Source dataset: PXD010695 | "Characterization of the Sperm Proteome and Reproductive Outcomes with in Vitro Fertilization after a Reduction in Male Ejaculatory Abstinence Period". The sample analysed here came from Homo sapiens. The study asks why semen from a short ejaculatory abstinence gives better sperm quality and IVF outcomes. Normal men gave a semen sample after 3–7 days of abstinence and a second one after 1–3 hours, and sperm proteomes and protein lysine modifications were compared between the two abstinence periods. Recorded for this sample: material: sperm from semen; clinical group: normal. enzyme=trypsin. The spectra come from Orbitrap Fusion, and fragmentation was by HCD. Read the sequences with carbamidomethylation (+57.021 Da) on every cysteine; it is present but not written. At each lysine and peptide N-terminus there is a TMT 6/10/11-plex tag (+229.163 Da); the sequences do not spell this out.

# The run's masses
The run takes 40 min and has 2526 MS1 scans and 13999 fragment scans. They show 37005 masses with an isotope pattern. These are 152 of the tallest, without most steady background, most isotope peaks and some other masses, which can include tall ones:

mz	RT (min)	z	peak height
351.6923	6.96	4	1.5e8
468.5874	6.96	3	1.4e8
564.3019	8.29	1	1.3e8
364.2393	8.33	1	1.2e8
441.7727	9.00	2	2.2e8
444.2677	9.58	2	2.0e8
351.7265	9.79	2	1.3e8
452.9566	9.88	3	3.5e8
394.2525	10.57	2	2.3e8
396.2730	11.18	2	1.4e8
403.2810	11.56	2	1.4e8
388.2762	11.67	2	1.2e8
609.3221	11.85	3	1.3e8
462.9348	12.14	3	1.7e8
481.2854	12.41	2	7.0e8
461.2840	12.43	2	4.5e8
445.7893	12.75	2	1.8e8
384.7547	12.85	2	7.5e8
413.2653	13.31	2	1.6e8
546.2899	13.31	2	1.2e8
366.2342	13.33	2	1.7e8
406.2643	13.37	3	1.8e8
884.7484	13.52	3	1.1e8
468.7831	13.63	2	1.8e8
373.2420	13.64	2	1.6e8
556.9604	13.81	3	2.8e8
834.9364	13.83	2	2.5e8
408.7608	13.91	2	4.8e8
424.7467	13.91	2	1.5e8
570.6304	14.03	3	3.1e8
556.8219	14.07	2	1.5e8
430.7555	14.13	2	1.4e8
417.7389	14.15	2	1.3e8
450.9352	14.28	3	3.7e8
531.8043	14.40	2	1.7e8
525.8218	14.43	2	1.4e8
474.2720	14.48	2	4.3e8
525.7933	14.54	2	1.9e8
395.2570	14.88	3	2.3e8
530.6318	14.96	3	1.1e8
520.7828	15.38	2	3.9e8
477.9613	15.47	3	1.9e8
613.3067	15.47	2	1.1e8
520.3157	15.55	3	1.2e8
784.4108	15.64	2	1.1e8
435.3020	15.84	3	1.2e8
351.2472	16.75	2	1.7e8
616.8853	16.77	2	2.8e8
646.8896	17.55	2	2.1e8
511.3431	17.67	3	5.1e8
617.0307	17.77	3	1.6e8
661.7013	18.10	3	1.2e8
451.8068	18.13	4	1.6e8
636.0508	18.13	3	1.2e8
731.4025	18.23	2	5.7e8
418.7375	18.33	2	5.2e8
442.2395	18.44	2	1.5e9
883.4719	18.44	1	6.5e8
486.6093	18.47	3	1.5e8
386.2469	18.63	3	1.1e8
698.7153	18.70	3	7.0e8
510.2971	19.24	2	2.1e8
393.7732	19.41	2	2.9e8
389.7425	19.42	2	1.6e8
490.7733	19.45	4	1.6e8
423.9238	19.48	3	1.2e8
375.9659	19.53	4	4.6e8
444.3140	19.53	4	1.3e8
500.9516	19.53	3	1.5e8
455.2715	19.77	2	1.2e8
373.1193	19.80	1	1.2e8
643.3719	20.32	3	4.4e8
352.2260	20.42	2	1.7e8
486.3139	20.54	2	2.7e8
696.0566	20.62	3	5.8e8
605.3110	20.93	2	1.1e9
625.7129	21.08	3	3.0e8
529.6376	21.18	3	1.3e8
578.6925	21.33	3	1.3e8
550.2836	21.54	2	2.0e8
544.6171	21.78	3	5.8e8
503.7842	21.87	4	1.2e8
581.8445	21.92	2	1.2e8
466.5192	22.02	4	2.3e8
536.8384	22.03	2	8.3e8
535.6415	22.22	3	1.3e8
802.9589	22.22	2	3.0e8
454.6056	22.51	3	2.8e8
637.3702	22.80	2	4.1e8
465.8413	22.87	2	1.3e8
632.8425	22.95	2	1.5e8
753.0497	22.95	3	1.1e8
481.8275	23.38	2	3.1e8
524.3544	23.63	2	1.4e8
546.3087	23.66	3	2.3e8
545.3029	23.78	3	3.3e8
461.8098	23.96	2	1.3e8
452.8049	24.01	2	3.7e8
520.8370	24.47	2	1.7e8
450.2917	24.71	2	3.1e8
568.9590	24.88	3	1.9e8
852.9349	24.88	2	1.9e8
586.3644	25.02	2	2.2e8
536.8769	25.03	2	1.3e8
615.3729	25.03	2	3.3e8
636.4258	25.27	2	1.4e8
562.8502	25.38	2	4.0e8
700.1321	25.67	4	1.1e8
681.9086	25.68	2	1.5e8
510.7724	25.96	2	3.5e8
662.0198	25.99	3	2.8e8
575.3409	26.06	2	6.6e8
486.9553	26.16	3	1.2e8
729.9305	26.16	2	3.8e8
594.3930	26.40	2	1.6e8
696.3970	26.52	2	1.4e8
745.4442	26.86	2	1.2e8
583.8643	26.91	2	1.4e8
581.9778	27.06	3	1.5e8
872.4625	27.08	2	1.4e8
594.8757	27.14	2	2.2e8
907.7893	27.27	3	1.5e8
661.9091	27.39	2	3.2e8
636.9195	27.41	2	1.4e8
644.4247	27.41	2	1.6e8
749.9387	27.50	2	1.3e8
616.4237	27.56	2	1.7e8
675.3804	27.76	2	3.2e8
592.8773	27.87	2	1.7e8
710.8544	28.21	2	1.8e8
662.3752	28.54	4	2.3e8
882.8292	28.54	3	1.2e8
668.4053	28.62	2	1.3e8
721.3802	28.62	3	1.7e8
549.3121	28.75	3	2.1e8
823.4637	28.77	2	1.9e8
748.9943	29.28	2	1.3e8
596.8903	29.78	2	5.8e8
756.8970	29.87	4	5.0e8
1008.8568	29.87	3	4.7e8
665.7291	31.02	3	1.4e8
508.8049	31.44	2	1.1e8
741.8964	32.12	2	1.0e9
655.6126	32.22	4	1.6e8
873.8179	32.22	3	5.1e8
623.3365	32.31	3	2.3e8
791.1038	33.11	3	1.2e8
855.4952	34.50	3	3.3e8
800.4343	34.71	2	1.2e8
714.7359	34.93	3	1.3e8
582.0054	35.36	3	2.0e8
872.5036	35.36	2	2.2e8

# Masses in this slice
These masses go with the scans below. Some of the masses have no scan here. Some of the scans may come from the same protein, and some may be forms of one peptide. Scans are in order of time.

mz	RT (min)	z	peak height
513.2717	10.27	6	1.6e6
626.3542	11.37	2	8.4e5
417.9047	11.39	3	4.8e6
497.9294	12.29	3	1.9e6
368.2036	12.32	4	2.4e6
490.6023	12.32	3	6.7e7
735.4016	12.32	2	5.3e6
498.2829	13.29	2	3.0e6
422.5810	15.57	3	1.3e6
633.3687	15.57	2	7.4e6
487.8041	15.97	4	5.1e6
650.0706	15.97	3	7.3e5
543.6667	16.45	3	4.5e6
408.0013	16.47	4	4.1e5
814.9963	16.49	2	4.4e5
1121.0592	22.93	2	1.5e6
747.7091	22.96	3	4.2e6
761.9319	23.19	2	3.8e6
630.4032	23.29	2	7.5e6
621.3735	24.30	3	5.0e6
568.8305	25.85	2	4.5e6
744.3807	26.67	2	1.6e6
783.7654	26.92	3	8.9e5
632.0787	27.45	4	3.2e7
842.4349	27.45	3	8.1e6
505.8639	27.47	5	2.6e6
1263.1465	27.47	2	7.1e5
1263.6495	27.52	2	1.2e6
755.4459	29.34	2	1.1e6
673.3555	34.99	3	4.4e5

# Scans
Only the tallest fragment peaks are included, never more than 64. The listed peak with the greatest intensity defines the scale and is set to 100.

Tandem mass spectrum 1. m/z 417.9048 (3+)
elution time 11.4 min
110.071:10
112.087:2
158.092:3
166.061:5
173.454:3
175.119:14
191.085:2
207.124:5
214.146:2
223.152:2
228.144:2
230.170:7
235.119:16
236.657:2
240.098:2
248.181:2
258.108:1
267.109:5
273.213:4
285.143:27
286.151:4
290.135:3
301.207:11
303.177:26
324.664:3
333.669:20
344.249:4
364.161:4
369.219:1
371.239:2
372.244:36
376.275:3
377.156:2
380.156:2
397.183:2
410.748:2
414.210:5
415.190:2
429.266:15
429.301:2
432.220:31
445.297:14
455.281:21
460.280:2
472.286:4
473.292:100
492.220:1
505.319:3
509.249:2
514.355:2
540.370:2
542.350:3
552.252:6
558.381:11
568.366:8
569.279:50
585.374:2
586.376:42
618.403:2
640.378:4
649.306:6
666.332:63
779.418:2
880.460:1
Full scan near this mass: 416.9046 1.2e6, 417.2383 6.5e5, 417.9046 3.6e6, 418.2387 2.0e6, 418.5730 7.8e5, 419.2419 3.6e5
Possible sequences:
* AATLPHEQR (99%)
Source protein: Alpha- and gamma-adaptin-binding protein p34 (AAGAB, Q6PD74)
Annotated peaks: imm H 110.071, imm R-NH3 112.087, y1-NH3+ 158.092, y1+ 175.119, PH-CO internal 207.124, intact tag 230.170, PH internal 235.119, EQ-H2O internal 240.098, EQ internal 258.108, HE internal 267.109, a1+ 273.213, y4++ 285.143, y2-NH3+ 286.151, b1+ 301.207, y2+ 303.177, y5-H2O++ 324.664, y5++ 333.669, a2+ 344.249, PHE internal 364.161, b2+ 372.244, b6++ 410.748, y3-H2O+ 414.210, y3-NH3+ 415.190, y3+ 432.220, a3+ 445.297, b3-H2O+ 455.281, b3+ 473.292, PHEQ internal 492.220, y4-NH3+ 552.252, a4+ 558.381, b4-H2O+ 568.366, y4+ 569.279, b4+ 586.376, y5-NH3+ 649.306, y5+ 666.332, y6+ 779.418, y7+ 880.460

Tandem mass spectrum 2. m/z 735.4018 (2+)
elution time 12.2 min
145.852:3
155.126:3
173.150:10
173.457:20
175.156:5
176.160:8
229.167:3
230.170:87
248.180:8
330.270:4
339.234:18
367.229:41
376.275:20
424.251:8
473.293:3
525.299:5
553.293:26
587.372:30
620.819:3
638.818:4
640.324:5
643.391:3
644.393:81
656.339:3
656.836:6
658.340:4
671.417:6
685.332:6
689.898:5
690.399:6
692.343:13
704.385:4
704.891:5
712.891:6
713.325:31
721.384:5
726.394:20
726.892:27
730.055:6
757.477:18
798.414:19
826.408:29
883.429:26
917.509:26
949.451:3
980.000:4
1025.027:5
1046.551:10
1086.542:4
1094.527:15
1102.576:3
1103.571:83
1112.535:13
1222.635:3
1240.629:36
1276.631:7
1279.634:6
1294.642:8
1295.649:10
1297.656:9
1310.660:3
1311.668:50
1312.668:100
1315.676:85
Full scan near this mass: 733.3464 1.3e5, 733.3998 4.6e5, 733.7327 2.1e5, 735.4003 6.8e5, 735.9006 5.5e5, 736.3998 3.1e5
Possible sequences:
* HGECIGPNK (99%)
Source protein: Nephronectin (NPNT, Q6UXI9)
Annotated peaks: intact tag 230.170, a1+ 339.234, b1+ 367.229, y1+ 376.275, b2+ 424.251, y2-NH3+ 473.293, a3+ 525.299, b3+ 553.293, y3+ 587.372, y4+ 644.393, a4+ 685.332, b4+ 713.325, precursor-H2O++ 726.394, precursor-NH3++ 726.892, y5+ 757.477, a5+ 798.414, b5+ 826.408, b6+ 883.429, y6+ 917.509, y7+ 1046.551, y8-NH3+ 1086.542, b8+ 1094.527, y8+ 1103.571

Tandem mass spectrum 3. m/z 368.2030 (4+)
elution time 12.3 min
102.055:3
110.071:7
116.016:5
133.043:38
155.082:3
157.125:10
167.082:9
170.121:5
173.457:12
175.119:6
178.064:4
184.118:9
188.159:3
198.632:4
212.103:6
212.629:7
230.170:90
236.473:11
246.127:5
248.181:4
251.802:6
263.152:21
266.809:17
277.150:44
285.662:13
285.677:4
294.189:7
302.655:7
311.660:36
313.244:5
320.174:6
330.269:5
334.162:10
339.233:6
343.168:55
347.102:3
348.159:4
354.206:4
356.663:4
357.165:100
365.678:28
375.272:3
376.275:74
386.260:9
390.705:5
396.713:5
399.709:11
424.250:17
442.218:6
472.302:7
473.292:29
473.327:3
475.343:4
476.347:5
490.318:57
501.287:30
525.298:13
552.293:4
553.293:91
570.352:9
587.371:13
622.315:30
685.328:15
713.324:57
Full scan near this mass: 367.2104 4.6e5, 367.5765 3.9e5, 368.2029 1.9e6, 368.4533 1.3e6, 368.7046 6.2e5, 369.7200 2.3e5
Same neutral mass as scan 2, at another charge and at about the same time. Recurring here: scan 2's b2+, b3+, b4+, y1+ and y3+.
Possible sequences:
* HGECIGPNK (99%)
Source protein: Nephronectin (NPNT, Q6UXI9)
Annotated peaks: imm E 102.055, imm H 110.071, imm C(cam) 133.043, GP internal 155.082, b1++ 184.118, PN internal 212.103, b2++ 212.629, intact tag 230.170, b3++ 277.150, y3-NH3++ 285.677, y3++ 294.189, a1+ 339.233, GEC internal 347.102, b4-H2O++ 348.159, b4++ 357.165, y1+ 376.275, b2+ 424.250, b6++ 442.218, y2-NH3+ 473.292, y2+ 490.318, a3+ 525.298, y8++ 552.293, b3+ 553.293, y3+ 587.371, a4+ 685.328, b4+ 713.324

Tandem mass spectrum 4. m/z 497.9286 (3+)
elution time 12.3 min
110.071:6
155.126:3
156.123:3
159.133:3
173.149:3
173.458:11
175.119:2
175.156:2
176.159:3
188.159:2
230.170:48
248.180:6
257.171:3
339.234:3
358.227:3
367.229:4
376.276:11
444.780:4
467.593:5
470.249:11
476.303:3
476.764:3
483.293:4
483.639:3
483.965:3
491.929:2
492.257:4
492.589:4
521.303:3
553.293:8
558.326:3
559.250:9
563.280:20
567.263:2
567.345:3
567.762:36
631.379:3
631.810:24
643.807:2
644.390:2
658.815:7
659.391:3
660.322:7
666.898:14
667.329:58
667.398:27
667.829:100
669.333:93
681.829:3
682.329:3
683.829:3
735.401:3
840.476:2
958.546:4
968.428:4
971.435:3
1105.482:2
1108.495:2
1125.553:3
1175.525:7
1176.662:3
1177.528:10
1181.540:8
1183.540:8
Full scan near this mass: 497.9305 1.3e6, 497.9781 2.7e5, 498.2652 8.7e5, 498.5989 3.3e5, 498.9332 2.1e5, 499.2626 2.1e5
Possible sequences: unassigned

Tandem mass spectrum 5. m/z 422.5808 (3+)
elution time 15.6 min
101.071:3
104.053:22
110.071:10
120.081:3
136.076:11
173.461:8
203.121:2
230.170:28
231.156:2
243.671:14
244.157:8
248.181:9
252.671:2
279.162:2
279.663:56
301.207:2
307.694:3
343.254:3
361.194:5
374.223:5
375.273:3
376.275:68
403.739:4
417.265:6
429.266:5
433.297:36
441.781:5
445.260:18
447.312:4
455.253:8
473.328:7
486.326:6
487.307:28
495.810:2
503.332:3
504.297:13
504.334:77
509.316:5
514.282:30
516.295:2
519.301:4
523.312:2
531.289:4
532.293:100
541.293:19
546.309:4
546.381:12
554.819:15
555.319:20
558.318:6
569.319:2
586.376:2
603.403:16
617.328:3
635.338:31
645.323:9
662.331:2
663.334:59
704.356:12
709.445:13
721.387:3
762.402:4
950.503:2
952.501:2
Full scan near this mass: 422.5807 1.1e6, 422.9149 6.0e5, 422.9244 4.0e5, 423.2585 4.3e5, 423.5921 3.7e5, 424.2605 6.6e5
Possible sequences:
* GSASMVQK (99%)
Source protein: CXXC motif containing zinc binding protein (CZIB, Q9NWV4)
Annotated peaks: imm Q 101.071, imm M 104.053, intact tag 230.170, y2-NH3++ 244.157, y2++ 252.671, b2+ 374.223, y1+ 376.275, a3+ 417.265, b3+ 445.260, y2-H2O+ 486.326, y2-NH3+ 487.307, a4+ 504.297, y2+ 504.334, b4-H2O+ 514.282, b4+ 532.293, y3-NH3+ 586.376, y3+ 603.403, a5+ 635.338, b5-H2O+ 645.323, b5+ 663.334, b6+ 762.402

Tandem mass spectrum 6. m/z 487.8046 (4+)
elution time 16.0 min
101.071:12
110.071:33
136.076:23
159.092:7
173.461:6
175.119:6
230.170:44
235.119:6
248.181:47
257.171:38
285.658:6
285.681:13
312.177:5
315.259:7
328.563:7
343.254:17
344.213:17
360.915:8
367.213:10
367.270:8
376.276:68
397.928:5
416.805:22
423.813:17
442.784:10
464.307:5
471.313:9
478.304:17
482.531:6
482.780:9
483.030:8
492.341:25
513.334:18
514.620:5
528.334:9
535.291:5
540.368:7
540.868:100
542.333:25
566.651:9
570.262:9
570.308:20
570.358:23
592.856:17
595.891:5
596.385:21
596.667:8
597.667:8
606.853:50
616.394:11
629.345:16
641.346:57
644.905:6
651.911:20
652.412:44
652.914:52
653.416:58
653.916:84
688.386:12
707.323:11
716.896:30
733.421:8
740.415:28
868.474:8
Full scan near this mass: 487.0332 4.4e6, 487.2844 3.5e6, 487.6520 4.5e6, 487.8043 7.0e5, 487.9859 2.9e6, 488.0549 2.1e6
Possible sequences:
* NPEAVQPHLKK (99%)
Source protein: Dynein axonemal heavy chain 2 (DNAH2, Q9P225)
Annotated peaks: imm Q 101.071, imm H 110.071, intact tag 230.170, y4+++ 328.563, b1+ 344.213, y5+++ 360.915, y2++ 367.270, y1+ 376.276, y3++ 423.813, y4++ 492.341, y5++ 540.868, b3+ 570.308, y6-NH3++ 596.385, b4+ 641.346, b5+ 740.415, b6+ 868.474

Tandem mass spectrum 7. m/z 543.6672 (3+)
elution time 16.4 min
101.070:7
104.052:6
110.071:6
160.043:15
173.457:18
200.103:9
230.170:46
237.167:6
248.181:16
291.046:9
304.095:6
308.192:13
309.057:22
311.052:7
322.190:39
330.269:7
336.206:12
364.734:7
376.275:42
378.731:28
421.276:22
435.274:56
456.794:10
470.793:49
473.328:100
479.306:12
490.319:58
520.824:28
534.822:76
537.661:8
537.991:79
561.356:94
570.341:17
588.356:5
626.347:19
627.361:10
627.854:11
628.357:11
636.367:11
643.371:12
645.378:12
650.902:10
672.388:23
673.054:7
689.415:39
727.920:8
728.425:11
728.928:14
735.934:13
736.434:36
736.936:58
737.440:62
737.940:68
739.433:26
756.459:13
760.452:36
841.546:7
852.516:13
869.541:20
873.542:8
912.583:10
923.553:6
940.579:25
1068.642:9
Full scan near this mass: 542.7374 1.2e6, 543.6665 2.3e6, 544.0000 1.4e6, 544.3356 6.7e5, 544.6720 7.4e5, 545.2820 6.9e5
Possible sequences:
* RQELLAQANK (99%)
Source protein: Dynein axonemal heavy chain 2 (DNAH2, Q9P225)
Annotated peaks: imm Q 101.070, AQ internal 200.103, intact tag 230.170, b3++ 322.190, y1+ 376.275, b4++ 378.731, b5++ 435.274, b6++ 470.793, y2+ 490.319, b7++ 534.822, precursor-H2O+++ 537.661, precursor-NH3+++ 537.991, y3+ 561.356, b8++ 570.341, b3-NH3+ 626.347, b9++ 627.361, b3+ 643.371, y4-NH3+ 672.388, y4+ 689.415, b4-NH3+ 739.433, b4+ 756.459, y5+ 760.452, a5+ 841.546, b5-NH3+ 852.516, b5+ 869.541, y6+ 873.542, a6+ 912.583, b6-NH3+ 923.553, b6+ 940.579, b7+ 1068.642

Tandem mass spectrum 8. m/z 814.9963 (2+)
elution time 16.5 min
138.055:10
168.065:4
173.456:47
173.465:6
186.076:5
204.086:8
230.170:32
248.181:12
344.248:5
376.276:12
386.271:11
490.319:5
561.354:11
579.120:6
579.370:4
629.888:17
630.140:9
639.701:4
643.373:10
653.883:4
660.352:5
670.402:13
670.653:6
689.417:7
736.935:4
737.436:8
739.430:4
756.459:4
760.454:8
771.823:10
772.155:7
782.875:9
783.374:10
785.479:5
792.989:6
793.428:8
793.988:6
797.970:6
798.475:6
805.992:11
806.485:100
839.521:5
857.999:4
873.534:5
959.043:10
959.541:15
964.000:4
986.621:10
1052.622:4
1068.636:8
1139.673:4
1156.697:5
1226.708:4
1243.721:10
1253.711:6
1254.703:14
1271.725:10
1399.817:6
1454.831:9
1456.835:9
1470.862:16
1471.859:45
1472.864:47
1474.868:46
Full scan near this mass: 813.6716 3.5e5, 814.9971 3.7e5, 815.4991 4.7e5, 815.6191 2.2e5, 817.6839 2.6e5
The same neutral mass as scan 7, in a different charge state and at about the same time. Shared peaks include scan 7's b4+, b7+, y1+, y2+, y3+, y4+, y5+ and y6+.
Possible sequences:
* RQELLAQANK (99%)
Source protein: Dynein axonemal heavy chain 2 (DNAH2, Q9P225)
Annotated peaks: intact tag 230.170, y1+ 376.276, b1+ 386.271, y2+ 490.319, y3+ 561.354, b3+ 643.373, y4+ 689.417, b4-NH3+ 739.430, b4+ 756.459, y5+ 760.454, precursor-H2O++ 805.992, precursor-NH3++ 806.485, y6+ 873.534, y7+ 986.621, b7+ 1068.636, b8+ 1139.673, y9+ 1243.721, b9+ 1253.711

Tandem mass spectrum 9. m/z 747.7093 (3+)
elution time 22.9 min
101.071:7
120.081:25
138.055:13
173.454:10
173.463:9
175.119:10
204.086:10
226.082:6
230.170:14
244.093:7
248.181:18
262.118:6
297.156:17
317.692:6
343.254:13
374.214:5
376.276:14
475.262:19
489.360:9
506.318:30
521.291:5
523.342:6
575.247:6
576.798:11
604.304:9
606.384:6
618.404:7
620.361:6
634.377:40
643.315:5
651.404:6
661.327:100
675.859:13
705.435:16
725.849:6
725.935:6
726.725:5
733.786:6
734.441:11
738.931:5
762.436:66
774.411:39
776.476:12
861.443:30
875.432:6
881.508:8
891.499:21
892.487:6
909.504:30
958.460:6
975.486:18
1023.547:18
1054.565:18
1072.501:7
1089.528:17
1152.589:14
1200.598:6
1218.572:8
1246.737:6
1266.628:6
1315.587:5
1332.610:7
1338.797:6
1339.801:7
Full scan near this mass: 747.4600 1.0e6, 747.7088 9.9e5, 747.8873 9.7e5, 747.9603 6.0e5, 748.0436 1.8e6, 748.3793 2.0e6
Possible sequences:
* LYQQFNENNSIGETQAR (99%)
Source protein: 1-phosphatidylinositol 4,5-bisphosphate phosphodiesterase zeta-1 (PLCZ1, Q86YW0)
Annotated peaks: imm Q 101.071, imm F 120.081, y1+ 175.119, NE-H2O internal 226.082, intact tag 230.170, NE internal 244.093, FN internal 262.118, b1+ 343.254, y3+ 374.214, y4+ 475.262, b2+ 506.318, y5+ 604.304, a3+ 606.384, b3+ 634.377, y6-H2O+ 643.315, y6+ 661.327, a4+ 734.441, b4+ 762.436, y7+ 774.411, y8+ 861.443, a5+ 881.508, b5-H2O+ 891.499, b5+ 909.504, y9-NH3+ 958.460, y9+ 975.486, b6+ 1023.547, y10-NH3+ 1072.501, y10+ 1089.528, b7+ 1152.589, y11+ 1218.572, b8+ 1266.628, y12-NH3+ 1315.587, y12+ 1332.610

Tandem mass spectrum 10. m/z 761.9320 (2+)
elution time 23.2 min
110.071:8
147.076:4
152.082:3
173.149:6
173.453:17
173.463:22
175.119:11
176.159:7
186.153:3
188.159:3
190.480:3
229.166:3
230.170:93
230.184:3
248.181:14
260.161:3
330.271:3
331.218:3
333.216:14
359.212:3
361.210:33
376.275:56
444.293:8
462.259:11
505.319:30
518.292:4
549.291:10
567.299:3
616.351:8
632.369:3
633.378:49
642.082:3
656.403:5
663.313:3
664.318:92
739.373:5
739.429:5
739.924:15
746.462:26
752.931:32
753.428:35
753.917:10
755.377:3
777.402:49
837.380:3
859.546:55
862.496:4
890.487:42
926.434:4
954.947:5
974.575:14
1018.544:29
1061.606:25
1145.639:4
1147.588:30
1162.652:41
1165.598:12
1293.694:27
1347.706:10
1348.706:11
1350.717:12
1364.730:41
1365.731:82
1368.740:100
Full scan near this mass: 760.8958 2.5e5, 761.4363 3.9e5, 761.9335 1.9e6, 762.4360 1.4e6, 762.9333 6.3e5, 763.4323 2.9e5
Possible sequences:
* MTSDLIQEK (99%)
Source protein: Putative malate dehydrogenase 1B (MDH1B, Q5I0G3)
Annotated peaks: intact tag 230.170, a1+ 333.216, b1+ 361.210, y1+ 376.275, b2+ 462.259, y2+ 505.319, b3+ 549.291, y3-NH3+ 616.351, y3+ 633.378, b4+ 664.318, y4+ 746.462, precursor-H2O++ 752.931, precursor-H2O++ iso1 753.428, b5+ 777.402, y5+ 859.546, a6+ 862.496, b6+ 890.487, y6+ 974.575, b7+ 1018.544, y7+ 1061.606, b8+ 1147.588, y8+ 1162.652

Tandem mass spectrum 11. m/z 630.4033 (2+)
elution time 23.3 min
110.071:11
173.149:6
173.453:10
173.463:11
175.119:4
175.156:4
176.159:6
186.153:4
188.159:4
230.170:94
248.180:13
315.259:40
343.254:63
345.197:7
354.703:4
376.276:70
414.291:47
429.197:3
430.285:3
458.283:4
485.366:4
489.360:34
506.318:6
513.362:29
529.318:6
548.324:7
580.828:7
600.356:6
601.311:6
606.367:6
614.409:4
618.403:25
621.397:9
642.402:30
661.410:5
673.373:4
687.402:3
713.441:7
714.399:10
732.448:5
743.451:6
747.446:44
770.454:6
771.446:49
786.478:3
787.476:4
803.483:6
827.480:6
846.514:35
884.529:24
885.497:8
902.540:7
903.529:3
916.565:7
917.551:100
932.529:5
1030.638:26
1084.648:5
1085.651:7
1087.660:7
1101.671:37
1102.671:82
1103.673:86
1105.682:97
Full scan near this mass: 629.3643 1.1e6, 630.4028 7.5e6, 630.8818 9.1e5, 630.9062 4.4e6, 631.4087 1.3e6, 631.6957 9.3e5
Possible sequences:
* IAVEEIK (99%)
Source protein: Dynein axonemal heavy chain 2 (DNAH2, Q9P225)
Annotated peaks: intact tag 230.170, a1+ 315.259, b1+ 343.254, y1+ 376.276, b2+ 414.291, AVEE internal 429.197, a3+ 485.366, y2+ 489.360, b3+ 513.362, a4+ 614.409, y3+ 618.403, precursor-H2O++ 621.397, b4+ 642.402, a5+ 743.451, y4+ 747.446, b5+ 771.446, y5+ 846.514, b6+ 884.529, y6+ 917.551
Likely interfering peptide: DLAALGDK, 2+, precursor 630.88. Ions: b2+ 458.283, b3+ 529.318, y3+ 548.324, b4+ 600.356, y4+ 661.410, b5+ 713.441, y5+ 732.448, y6+ 803.483, y7+ 916.565

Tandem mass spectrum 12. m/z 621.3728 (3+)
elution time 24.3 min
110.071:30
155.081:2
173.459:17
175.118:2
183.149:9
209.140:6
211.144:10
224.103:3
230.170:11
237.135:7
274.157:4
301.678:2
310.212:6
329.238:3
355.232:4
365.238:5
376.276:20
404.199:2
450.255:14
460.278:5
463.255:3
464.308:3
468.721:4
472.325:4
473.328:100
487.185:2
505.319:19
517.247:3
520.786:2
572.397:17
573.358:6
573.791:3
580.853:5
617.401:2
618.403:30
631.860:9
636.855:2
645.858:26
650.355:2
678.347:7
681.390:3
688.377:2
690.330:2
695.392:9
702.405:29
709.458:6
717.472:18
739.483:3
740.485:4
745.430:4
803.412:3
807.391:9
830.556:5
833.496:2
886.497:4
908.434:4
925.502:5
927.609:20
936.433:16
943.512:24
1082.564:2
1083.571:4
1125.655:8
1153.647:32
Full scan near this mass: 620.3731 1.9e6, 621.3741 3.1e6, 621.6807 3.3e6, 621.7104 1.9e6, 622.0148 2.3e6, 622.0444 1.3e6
Possible sequences:
* VMIEPSGPIHVPK (99%)
Source protein: Nephronectin (NPNT, Q6UXI9)
Annotated peaks: imm H 110.071, GP internal 155.081, PI-CO internal 183.149, HV-CO internal 209.140, PI internal 211.144, intact tag 230.170, HV internal 237.135, b1+ 329.238, y4++ 355.232, y1+ 376.276, b2+ 460.278, y2+ 473.328, y3+ 572.397, b3+ 573.358, y9++ 580.853, b10-H2O++ 636.855, b10++ 645.858, b11++ 695.392, b4+ 702.405, y4+ 709.458, b6+ 886.497, b7-H2O+ 925.502, b7+ 943.512, a9+ 1125.655, b9+ 1153.647

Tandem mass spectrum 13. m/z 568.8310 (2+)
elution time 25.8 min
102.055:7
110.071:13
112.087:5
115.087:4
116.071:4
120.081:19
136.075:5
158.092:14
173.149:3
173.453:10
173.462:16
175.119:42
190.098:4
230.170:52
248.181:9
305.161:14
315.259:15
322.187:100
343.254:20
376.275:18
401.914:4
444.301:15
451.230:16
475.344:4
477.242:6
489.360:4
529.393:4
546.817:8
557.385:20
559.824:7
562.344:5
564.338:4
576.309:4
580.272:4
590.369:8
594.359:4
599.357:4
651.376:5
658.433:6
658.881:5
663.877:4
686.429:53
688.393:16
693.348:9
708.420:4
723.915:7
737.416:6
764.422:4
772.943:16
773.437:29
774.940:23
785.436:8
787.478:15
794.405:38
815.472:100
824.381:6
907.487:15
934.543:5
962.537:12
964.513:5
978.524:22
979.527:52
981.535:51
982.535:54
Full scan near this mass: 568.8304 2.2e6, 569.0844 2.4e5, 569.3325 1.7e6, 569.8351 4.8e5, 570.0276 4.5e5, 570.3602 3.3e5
Possible sequences:
* ITIEEFR (95%)
Source protein: 1-phosphatidylinositol 4,5-bisphosphate phosphodiesterase zeta-1 (PLCZ1, Q86YW0) (or a close relative)
Annotated peaks: imm E 102.055, imm R-NH3 112.087, imm F 120.081, y1-NH3+ 158.092, y1+ 175.119, intact tag 230.170, y2-NH3+ 305.161, a1+ 315.259, y2+ 322.187, b1+ 343.254, b2+ 444.301, y3+ 451.230, a3+ 529.393, b3+ 557.385, precursor-H2O++ 559.824, y4+ 580.272, a4+ 658.433, b4+ 686.429, a5+ 787.478, y6+ 794.405, b5+ 815.472, a6+ 934.543, b6+ 962.537

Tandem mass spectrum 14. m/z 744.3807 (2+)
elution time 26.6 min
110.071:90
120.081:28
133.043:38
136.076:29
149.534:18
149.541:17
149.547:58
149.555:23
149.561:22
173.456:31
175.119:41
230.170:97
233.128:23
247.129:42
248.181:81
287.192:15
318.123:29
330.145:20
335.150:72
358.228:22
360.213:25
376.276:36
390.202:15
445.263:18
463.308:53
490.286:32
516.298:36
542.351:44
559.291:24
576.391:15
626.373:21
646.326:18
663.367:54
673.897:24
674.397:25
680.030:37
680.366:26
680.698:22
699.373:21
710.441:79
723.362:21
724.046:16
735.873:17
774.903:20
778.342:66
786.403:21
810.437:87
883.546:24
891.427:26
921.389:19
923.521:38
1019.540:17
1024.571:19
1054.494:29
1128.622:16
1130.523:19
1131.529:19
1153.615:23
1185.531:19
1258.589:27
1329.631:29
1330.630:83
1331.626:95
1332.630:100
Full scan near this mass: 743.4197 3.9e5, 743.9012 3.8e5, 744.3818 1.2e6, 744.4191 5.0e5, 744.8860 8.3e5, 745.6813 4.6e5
Possible sequences:
* GASAFFITECR (99%)
Source protein: Dynein axonemal heavy chain 2 (DNAH2, Q9P225)
Annotated peaks: imm F 120.081, imm C(cam) 133.043, y1+ 175.119, intact tag 230.170, b1+ 287.192, y2-NH3+ 318.123, y2+ 335.150, b2+ 358.228, b3+ 445.263, b4+ 516.298, b5+ 663.367, precursor-NH3++ 735.873, b6+ 810.437, b7+ 923.521, b8+ 1024.571, y9+ 1130.523, y9+ iso1 1131.529, b9+ 1153.615

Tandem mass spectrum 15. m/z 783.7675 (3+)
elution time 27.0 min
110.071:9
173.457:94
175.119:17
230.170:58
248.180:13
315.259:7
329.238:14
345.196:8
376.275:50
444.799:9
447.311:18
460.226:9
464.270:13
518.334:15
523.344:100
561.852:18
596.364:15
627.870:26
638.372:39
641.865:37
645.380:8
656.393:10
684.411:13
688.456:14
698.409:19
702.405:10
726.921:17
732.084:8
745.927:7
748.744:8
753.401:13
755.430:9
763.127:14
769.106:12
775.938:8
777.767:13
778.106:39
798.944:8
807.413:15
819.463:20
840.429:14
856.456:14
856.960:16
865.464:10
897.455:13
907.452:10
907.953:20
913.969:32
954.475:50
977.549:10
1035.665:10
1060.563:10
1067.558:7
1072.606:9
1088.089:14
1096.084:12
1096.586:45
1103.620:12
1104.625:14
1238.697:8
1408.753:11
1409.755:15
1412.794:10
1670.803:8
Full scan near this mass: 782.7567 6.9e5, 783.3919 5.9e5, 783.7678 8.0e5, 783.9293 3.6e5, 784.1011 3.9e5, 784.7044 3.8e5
Possible sequences:
* SKLTFSCLGGSDN[+0.9840]FK (90%)
Source protein: Prostaglandin E synthase 3 (PTGES3, Q15185)
Annotated peaks: intact tag 230.170, y1+ 376.275, b4++ 444.799, b5++ 518.334, y2+ 523.344, b6++ 561.852, y3+ 638.372, b7++ 641.865, b8++ 698.409, b9++ 726.921, y4+ 753.401, b10++ 755.430, precursor-H2O+++ 777.767, b11++ 798.944, y5+ 840.429, b12++ 856.456, b12++ iso1 856.960, y6+ 897.455, b13++ 913.969, y7+ 954.475, b5+ 1035.665, y8+ 1067.558

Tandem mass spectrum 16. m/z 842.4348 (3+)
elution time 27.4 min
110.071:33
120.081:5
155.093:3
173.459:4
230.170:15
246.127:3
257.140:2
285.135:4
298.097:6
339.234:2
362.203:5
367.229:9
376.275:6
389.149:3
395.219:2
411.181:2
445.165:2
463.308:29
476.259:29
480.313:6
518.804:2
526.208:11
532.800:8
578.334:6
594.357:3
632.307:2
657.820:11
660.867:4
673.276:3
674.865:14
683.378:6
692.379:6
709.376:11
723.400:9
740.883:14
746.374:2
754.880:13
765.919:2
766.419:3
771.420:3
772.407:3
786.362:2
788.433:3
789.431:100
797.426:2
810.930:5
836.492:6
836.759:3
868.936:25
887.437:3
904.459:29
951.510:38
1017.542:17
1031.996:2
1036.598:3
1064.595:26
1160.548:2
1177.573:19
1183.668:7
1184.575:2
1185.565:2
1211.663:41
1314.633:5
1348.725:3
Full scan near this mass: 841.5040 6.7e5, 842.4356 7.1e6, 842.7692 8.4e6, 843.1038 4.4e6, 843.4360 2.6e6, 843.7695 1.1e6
Possible sequences:
* HLNEIDLFHCIDPNDSK (99%)
Source protein: Prostaglandin E synthase 3 (PTGES3, Q15185)
Annotated peaks: imm H 110.071, imm F 120.081, intact tag 230.170, FH-CO internal 257.140, FH internal 285.135, HC internal 298.097, a1+ 339.234, b4++ 362.203, b1+ 367.229, y1+ 376.275, CID internal 389.149, y5++ 395.219, HCI internal 411.181, FHC internal 445.165, y2+ 463.308, b6++ 476.259, b2+ 480.313, HCID internal 526.208, b7++ 532.800, y3+ 578.334, b3+ 594.357, y9++ 657.820, b9++ 674.865, y4+ 692.379, b4+ 723.400, b10-NH3++ 746.374, b10++ 754.880, y5-H2O+ 771.420, y5-NH3+ 772.407, y5+ 789.431, precursor-NH3+++ 836.759, b12++ 868.936, y6-NH3+ 887.437, y6+ 904.459, b6+ 951.510, y7+ 1017.542, b15++ 1031.996, a7+ 1036.598, b7+ 1064.595, y8-NH3+ 1160.548, y8+ 1177.573, a8+ 1183.668, b8+ 1211.663, y9+ 1314.633, b9+ 1348.725

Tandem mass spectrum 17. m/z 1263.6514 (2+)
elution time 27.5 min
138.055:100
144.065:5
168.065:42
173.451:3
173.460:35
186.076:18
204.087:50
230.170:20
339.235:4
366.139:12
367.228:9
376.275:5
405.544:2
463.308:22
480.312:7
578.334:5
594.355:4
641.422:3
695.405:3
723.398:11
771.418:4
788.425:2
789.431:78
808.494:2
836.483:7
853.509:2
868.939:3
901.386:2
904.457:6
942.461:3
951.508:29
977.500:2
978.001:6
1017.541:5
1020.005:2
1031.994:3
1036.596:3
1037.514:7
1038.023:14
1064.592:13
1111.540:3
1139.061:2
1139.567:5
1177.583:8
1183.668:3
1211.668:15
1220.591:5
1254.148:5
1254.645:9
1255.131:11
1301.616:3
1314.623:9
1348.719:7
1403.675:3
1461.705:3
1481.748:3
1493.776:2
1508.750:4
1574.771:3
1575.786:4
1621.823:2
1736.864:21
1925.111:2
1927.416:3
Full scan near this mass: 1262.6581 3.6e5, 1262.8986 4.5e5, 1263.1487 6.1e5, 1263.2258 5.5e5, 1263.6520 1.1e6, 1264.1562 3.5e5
Possible sequences:
* HLNEIDLFHCIDPNDSK picked at isotope +1 (99%)
Source protein: Prostaglandin E synthase 3 (PTGES3, Q15185)
Annotated peaks: intact tag 230.170, a1+ 339.235, b1+ 367.228, y1+ 376.275, y2+ 463.308, b2+ 480.312, y3+ 578.334, b3+ 594.355, a4+ 695.405, b4+ 723.398, y5-H2O+ 771.418, y5+ 789.431, b5+ 836.483, b12++ 868.939, y6+ 904.457, b6+ 951.508, y7+ 1017.541, b15++ 1031.994, a7+ 1036.596, b7+ 1064.592, a8+ 1183.668, b8+ 1211.668, precursor-H2O++ 1254.148, precursor-H2O++ iso1 1254.645, y9+ 1314.623, b9+ 1348.719, y10+ 1461.705, b10+ 1508.750, y11+ 1574.771, y11+ iso1 1575.786, b11+ 1621.823, b12+ 1736.864

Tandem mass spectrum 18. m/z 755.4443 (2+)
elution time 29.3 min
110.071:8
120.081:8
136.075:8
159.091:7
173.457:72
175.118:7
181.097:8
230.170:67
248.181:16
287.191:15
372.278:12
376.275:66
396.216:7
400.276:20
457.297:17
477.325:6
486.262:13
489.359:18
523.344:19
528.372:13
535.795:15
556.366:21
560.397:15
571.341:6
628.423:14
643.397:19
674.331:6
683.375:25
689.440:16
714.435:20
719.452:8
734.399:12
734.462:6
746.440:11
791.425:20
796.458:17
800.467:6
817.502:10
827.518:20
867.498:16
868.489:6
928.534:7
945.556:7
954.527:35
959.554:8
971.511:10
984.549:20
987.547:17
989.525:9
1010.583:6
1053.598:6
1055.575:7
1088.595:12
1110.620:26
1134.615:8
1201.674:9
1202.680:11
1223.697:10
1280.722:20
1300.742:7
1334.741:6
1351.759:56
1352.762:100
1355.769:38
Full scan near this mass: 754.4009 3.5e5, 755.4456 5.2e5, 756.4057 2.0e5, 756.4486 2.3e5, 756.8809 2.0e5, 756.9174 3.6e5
Possible sequences:
* GLGVSALCFK (99%)
Source protein: tRNA (34-2'-O)-methyltransferase regulator WDR6 (WDR6, Q9NNW5)
Annotated peaks: imm F 120.081, intact tag 230.170, b1+ 287.191, a2+ 372.278, y1+ 376.275, b2+ 400.276, b3+ 457.297, y2+ 523.344, a4+ 528.372, b4+ 556.366, b5+ 643.397, y3+ 683.375, b6+ 714.435, precursor-H2O++ 746.440, y4+ 796.458, b7+ 827.518, y5+ 867.498, y6+ 954.527, a8+ 959.554, b8+ 987.547, y7+ 1053.598, y8+ 1110.620, b9+ 1134.615, y9+ 1223.697

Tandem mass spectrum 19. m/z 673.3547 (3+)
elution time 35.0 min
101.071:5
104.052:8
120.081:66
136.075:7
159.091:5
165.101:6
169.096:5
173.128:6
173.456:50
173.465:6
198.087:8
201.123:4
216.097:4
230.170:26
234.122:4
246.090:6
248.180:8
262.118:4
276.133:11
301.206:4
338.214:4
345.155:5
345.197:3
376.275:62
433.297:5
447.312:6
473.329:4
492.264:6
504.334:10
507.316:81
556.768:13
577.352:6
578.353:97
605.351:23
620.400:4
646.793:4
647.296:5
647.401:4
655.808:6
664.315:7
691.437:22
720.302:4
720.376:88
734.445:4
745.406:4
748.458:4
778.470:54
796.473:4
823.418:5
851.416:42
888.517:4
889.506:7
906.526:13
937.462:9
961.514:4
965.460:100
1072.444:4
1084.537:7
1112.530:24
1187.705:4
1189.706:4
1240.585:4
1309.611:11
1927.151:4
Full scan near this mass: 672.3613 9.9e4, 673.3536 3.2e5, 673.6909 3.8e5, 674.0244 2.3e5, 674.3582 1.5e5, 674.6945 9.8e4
Possible sequences:
* DFLDMNFQSLAMK (99%)
Source protein: RelA-associated inhibitor (PPP1R13L, Q8WUF5)
Annotated peaks: imm Q 101.071, imm M 104.052, imm F 120.081, SL-CO internal 173.128, QS-H2O internal 198.087, SL internal 201.123, QS internal 216.097, intact tag 230.170, NF-CO internal 234.122, MN internal 246.090, NF internal 262.118, FQ internal 276.133, b1+ 345.197, y1+ 376.275, b2+ 492.264, y2+ 507.316, a3+ 577.352, y3+ 578.353, b3+ 605.351, y4+ 691.437, b4+ 720.376, y5+ 778.470, a5+ 823.418, b5+ 851.416, y6-H2O+ 888.517, y6-NH3+ 889.506, y6+ 906.526, a6+ 937.462, b6+ 965.460, a7+ 1084.537, b7+ 1112.530, b8+ 1240.585, b9-H2O+ 1309.611

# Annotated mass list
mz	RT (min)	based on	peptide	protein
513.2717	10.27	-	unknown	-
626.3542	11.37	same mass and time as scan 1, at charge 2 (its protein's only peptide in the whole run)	AATLPHEQR	AAGAB (rests on one peptide)
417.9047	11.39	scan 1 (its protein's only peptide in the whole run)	AATLPHEQR	AAGAB (rests on one peptide)
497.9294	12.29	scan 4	unknown	-
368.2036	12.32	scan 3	HGECIGPNK	NPNT
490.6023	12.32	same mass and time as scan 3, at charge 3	HGECIGPNK	NPNT
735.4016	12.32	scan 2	HGECIGPNK	NPNT
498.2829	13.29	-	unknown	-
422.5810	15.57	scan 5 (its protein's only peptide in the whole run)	GSASMVQK	CZIB (rests on one peptide)
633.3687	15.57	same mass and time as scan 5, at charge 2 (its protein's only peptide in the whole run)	GSASMVQK	CZIB (rests on one peptide)
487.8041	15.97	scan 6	NPEAVQPHLKK	DNAH2
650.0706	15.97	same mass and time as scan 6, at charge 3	NPEAVQPHLKK	DNAH2
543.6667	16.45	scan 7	RQELLAQANK	DNAH2
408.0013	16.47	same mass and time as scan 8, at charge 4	RQELLAQANK	DNAH2
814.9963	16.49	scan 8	RQELLAQANK	DNAH2
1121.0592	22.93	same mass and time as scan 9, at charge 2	LYQQFNENNSIGETQAR	PLCZ1
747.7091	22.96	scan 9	LYQQFNENNSIGETQAR	PLCZ1
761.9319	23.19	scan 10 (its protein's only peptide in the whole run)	MTSDLIQEK	MDH1B (rests on one peptide)
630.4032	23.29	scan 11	IAVEEIK	DNAH2
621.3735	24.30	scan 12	VMIEPSGPIHVPK	NPNT
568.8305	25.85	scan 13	ITIEEFR	PLCZ1 (or a close relative)
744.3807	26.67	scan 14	GASAFFITECR	DNAH2
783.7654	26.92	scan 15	SKLTFSCLGGSDN[+0.9840]FK	PTGES3
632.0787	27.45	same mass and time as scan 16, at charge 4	HLNEIDLFHCIDPNDSK	PTGES3
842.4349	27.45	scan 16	HLNEIDLFHCIDPNDSK	PTGES3
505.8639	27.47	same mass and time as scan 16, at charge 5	HLNEIDLFHCIDPNDSK	PTGES3
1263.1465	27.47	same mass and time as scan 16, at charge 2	HLNEIDLFHCIDPNDSK	PTGES3
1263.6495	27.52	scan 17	HLNEIDLFHCIDPNDSK picked at isotope +1	PTGES3
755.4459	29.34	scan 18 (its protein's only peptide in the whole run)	GLGVSALCFK	WDR6 (rests on one peptide)
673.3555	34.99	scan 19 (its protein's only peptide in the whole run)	DFLDMNFQSLAMK	PPP1R13L (rests on one peptide)

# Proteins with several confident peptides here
- Scans 2, 3 and 12: 2 peptides of Nephronectin (NPNT, Q6UXI9). These scans cover residues 66-74 and 259-271 of its 565 residues.
- Scans 6, 7, 8, 11 and 14: 4 peptides of Dynein axonemal heavy chain 2 (DNAH2, Q9P225). These scans cover residues 721-731, 1551-1561, 2997-3006 and 3070-3076 of its 4427 residues.
- Scans 9 and 13: 2 peptides of 1-phosphatidylinositol 4,5-bisphosphate phosphodiesterase zeta-1 (PLCZ1, Q86YW0). These scans cover residues 55-61 and 369-385 of its 608 residues. 1 of the peptides could also come from a close relative.
- Scans 15, 16 and 17: 2 peptides of Prostaglandin E synthase 3 (PTGES3, Q15185). These scans cover residues 34-65 of its 160 residues.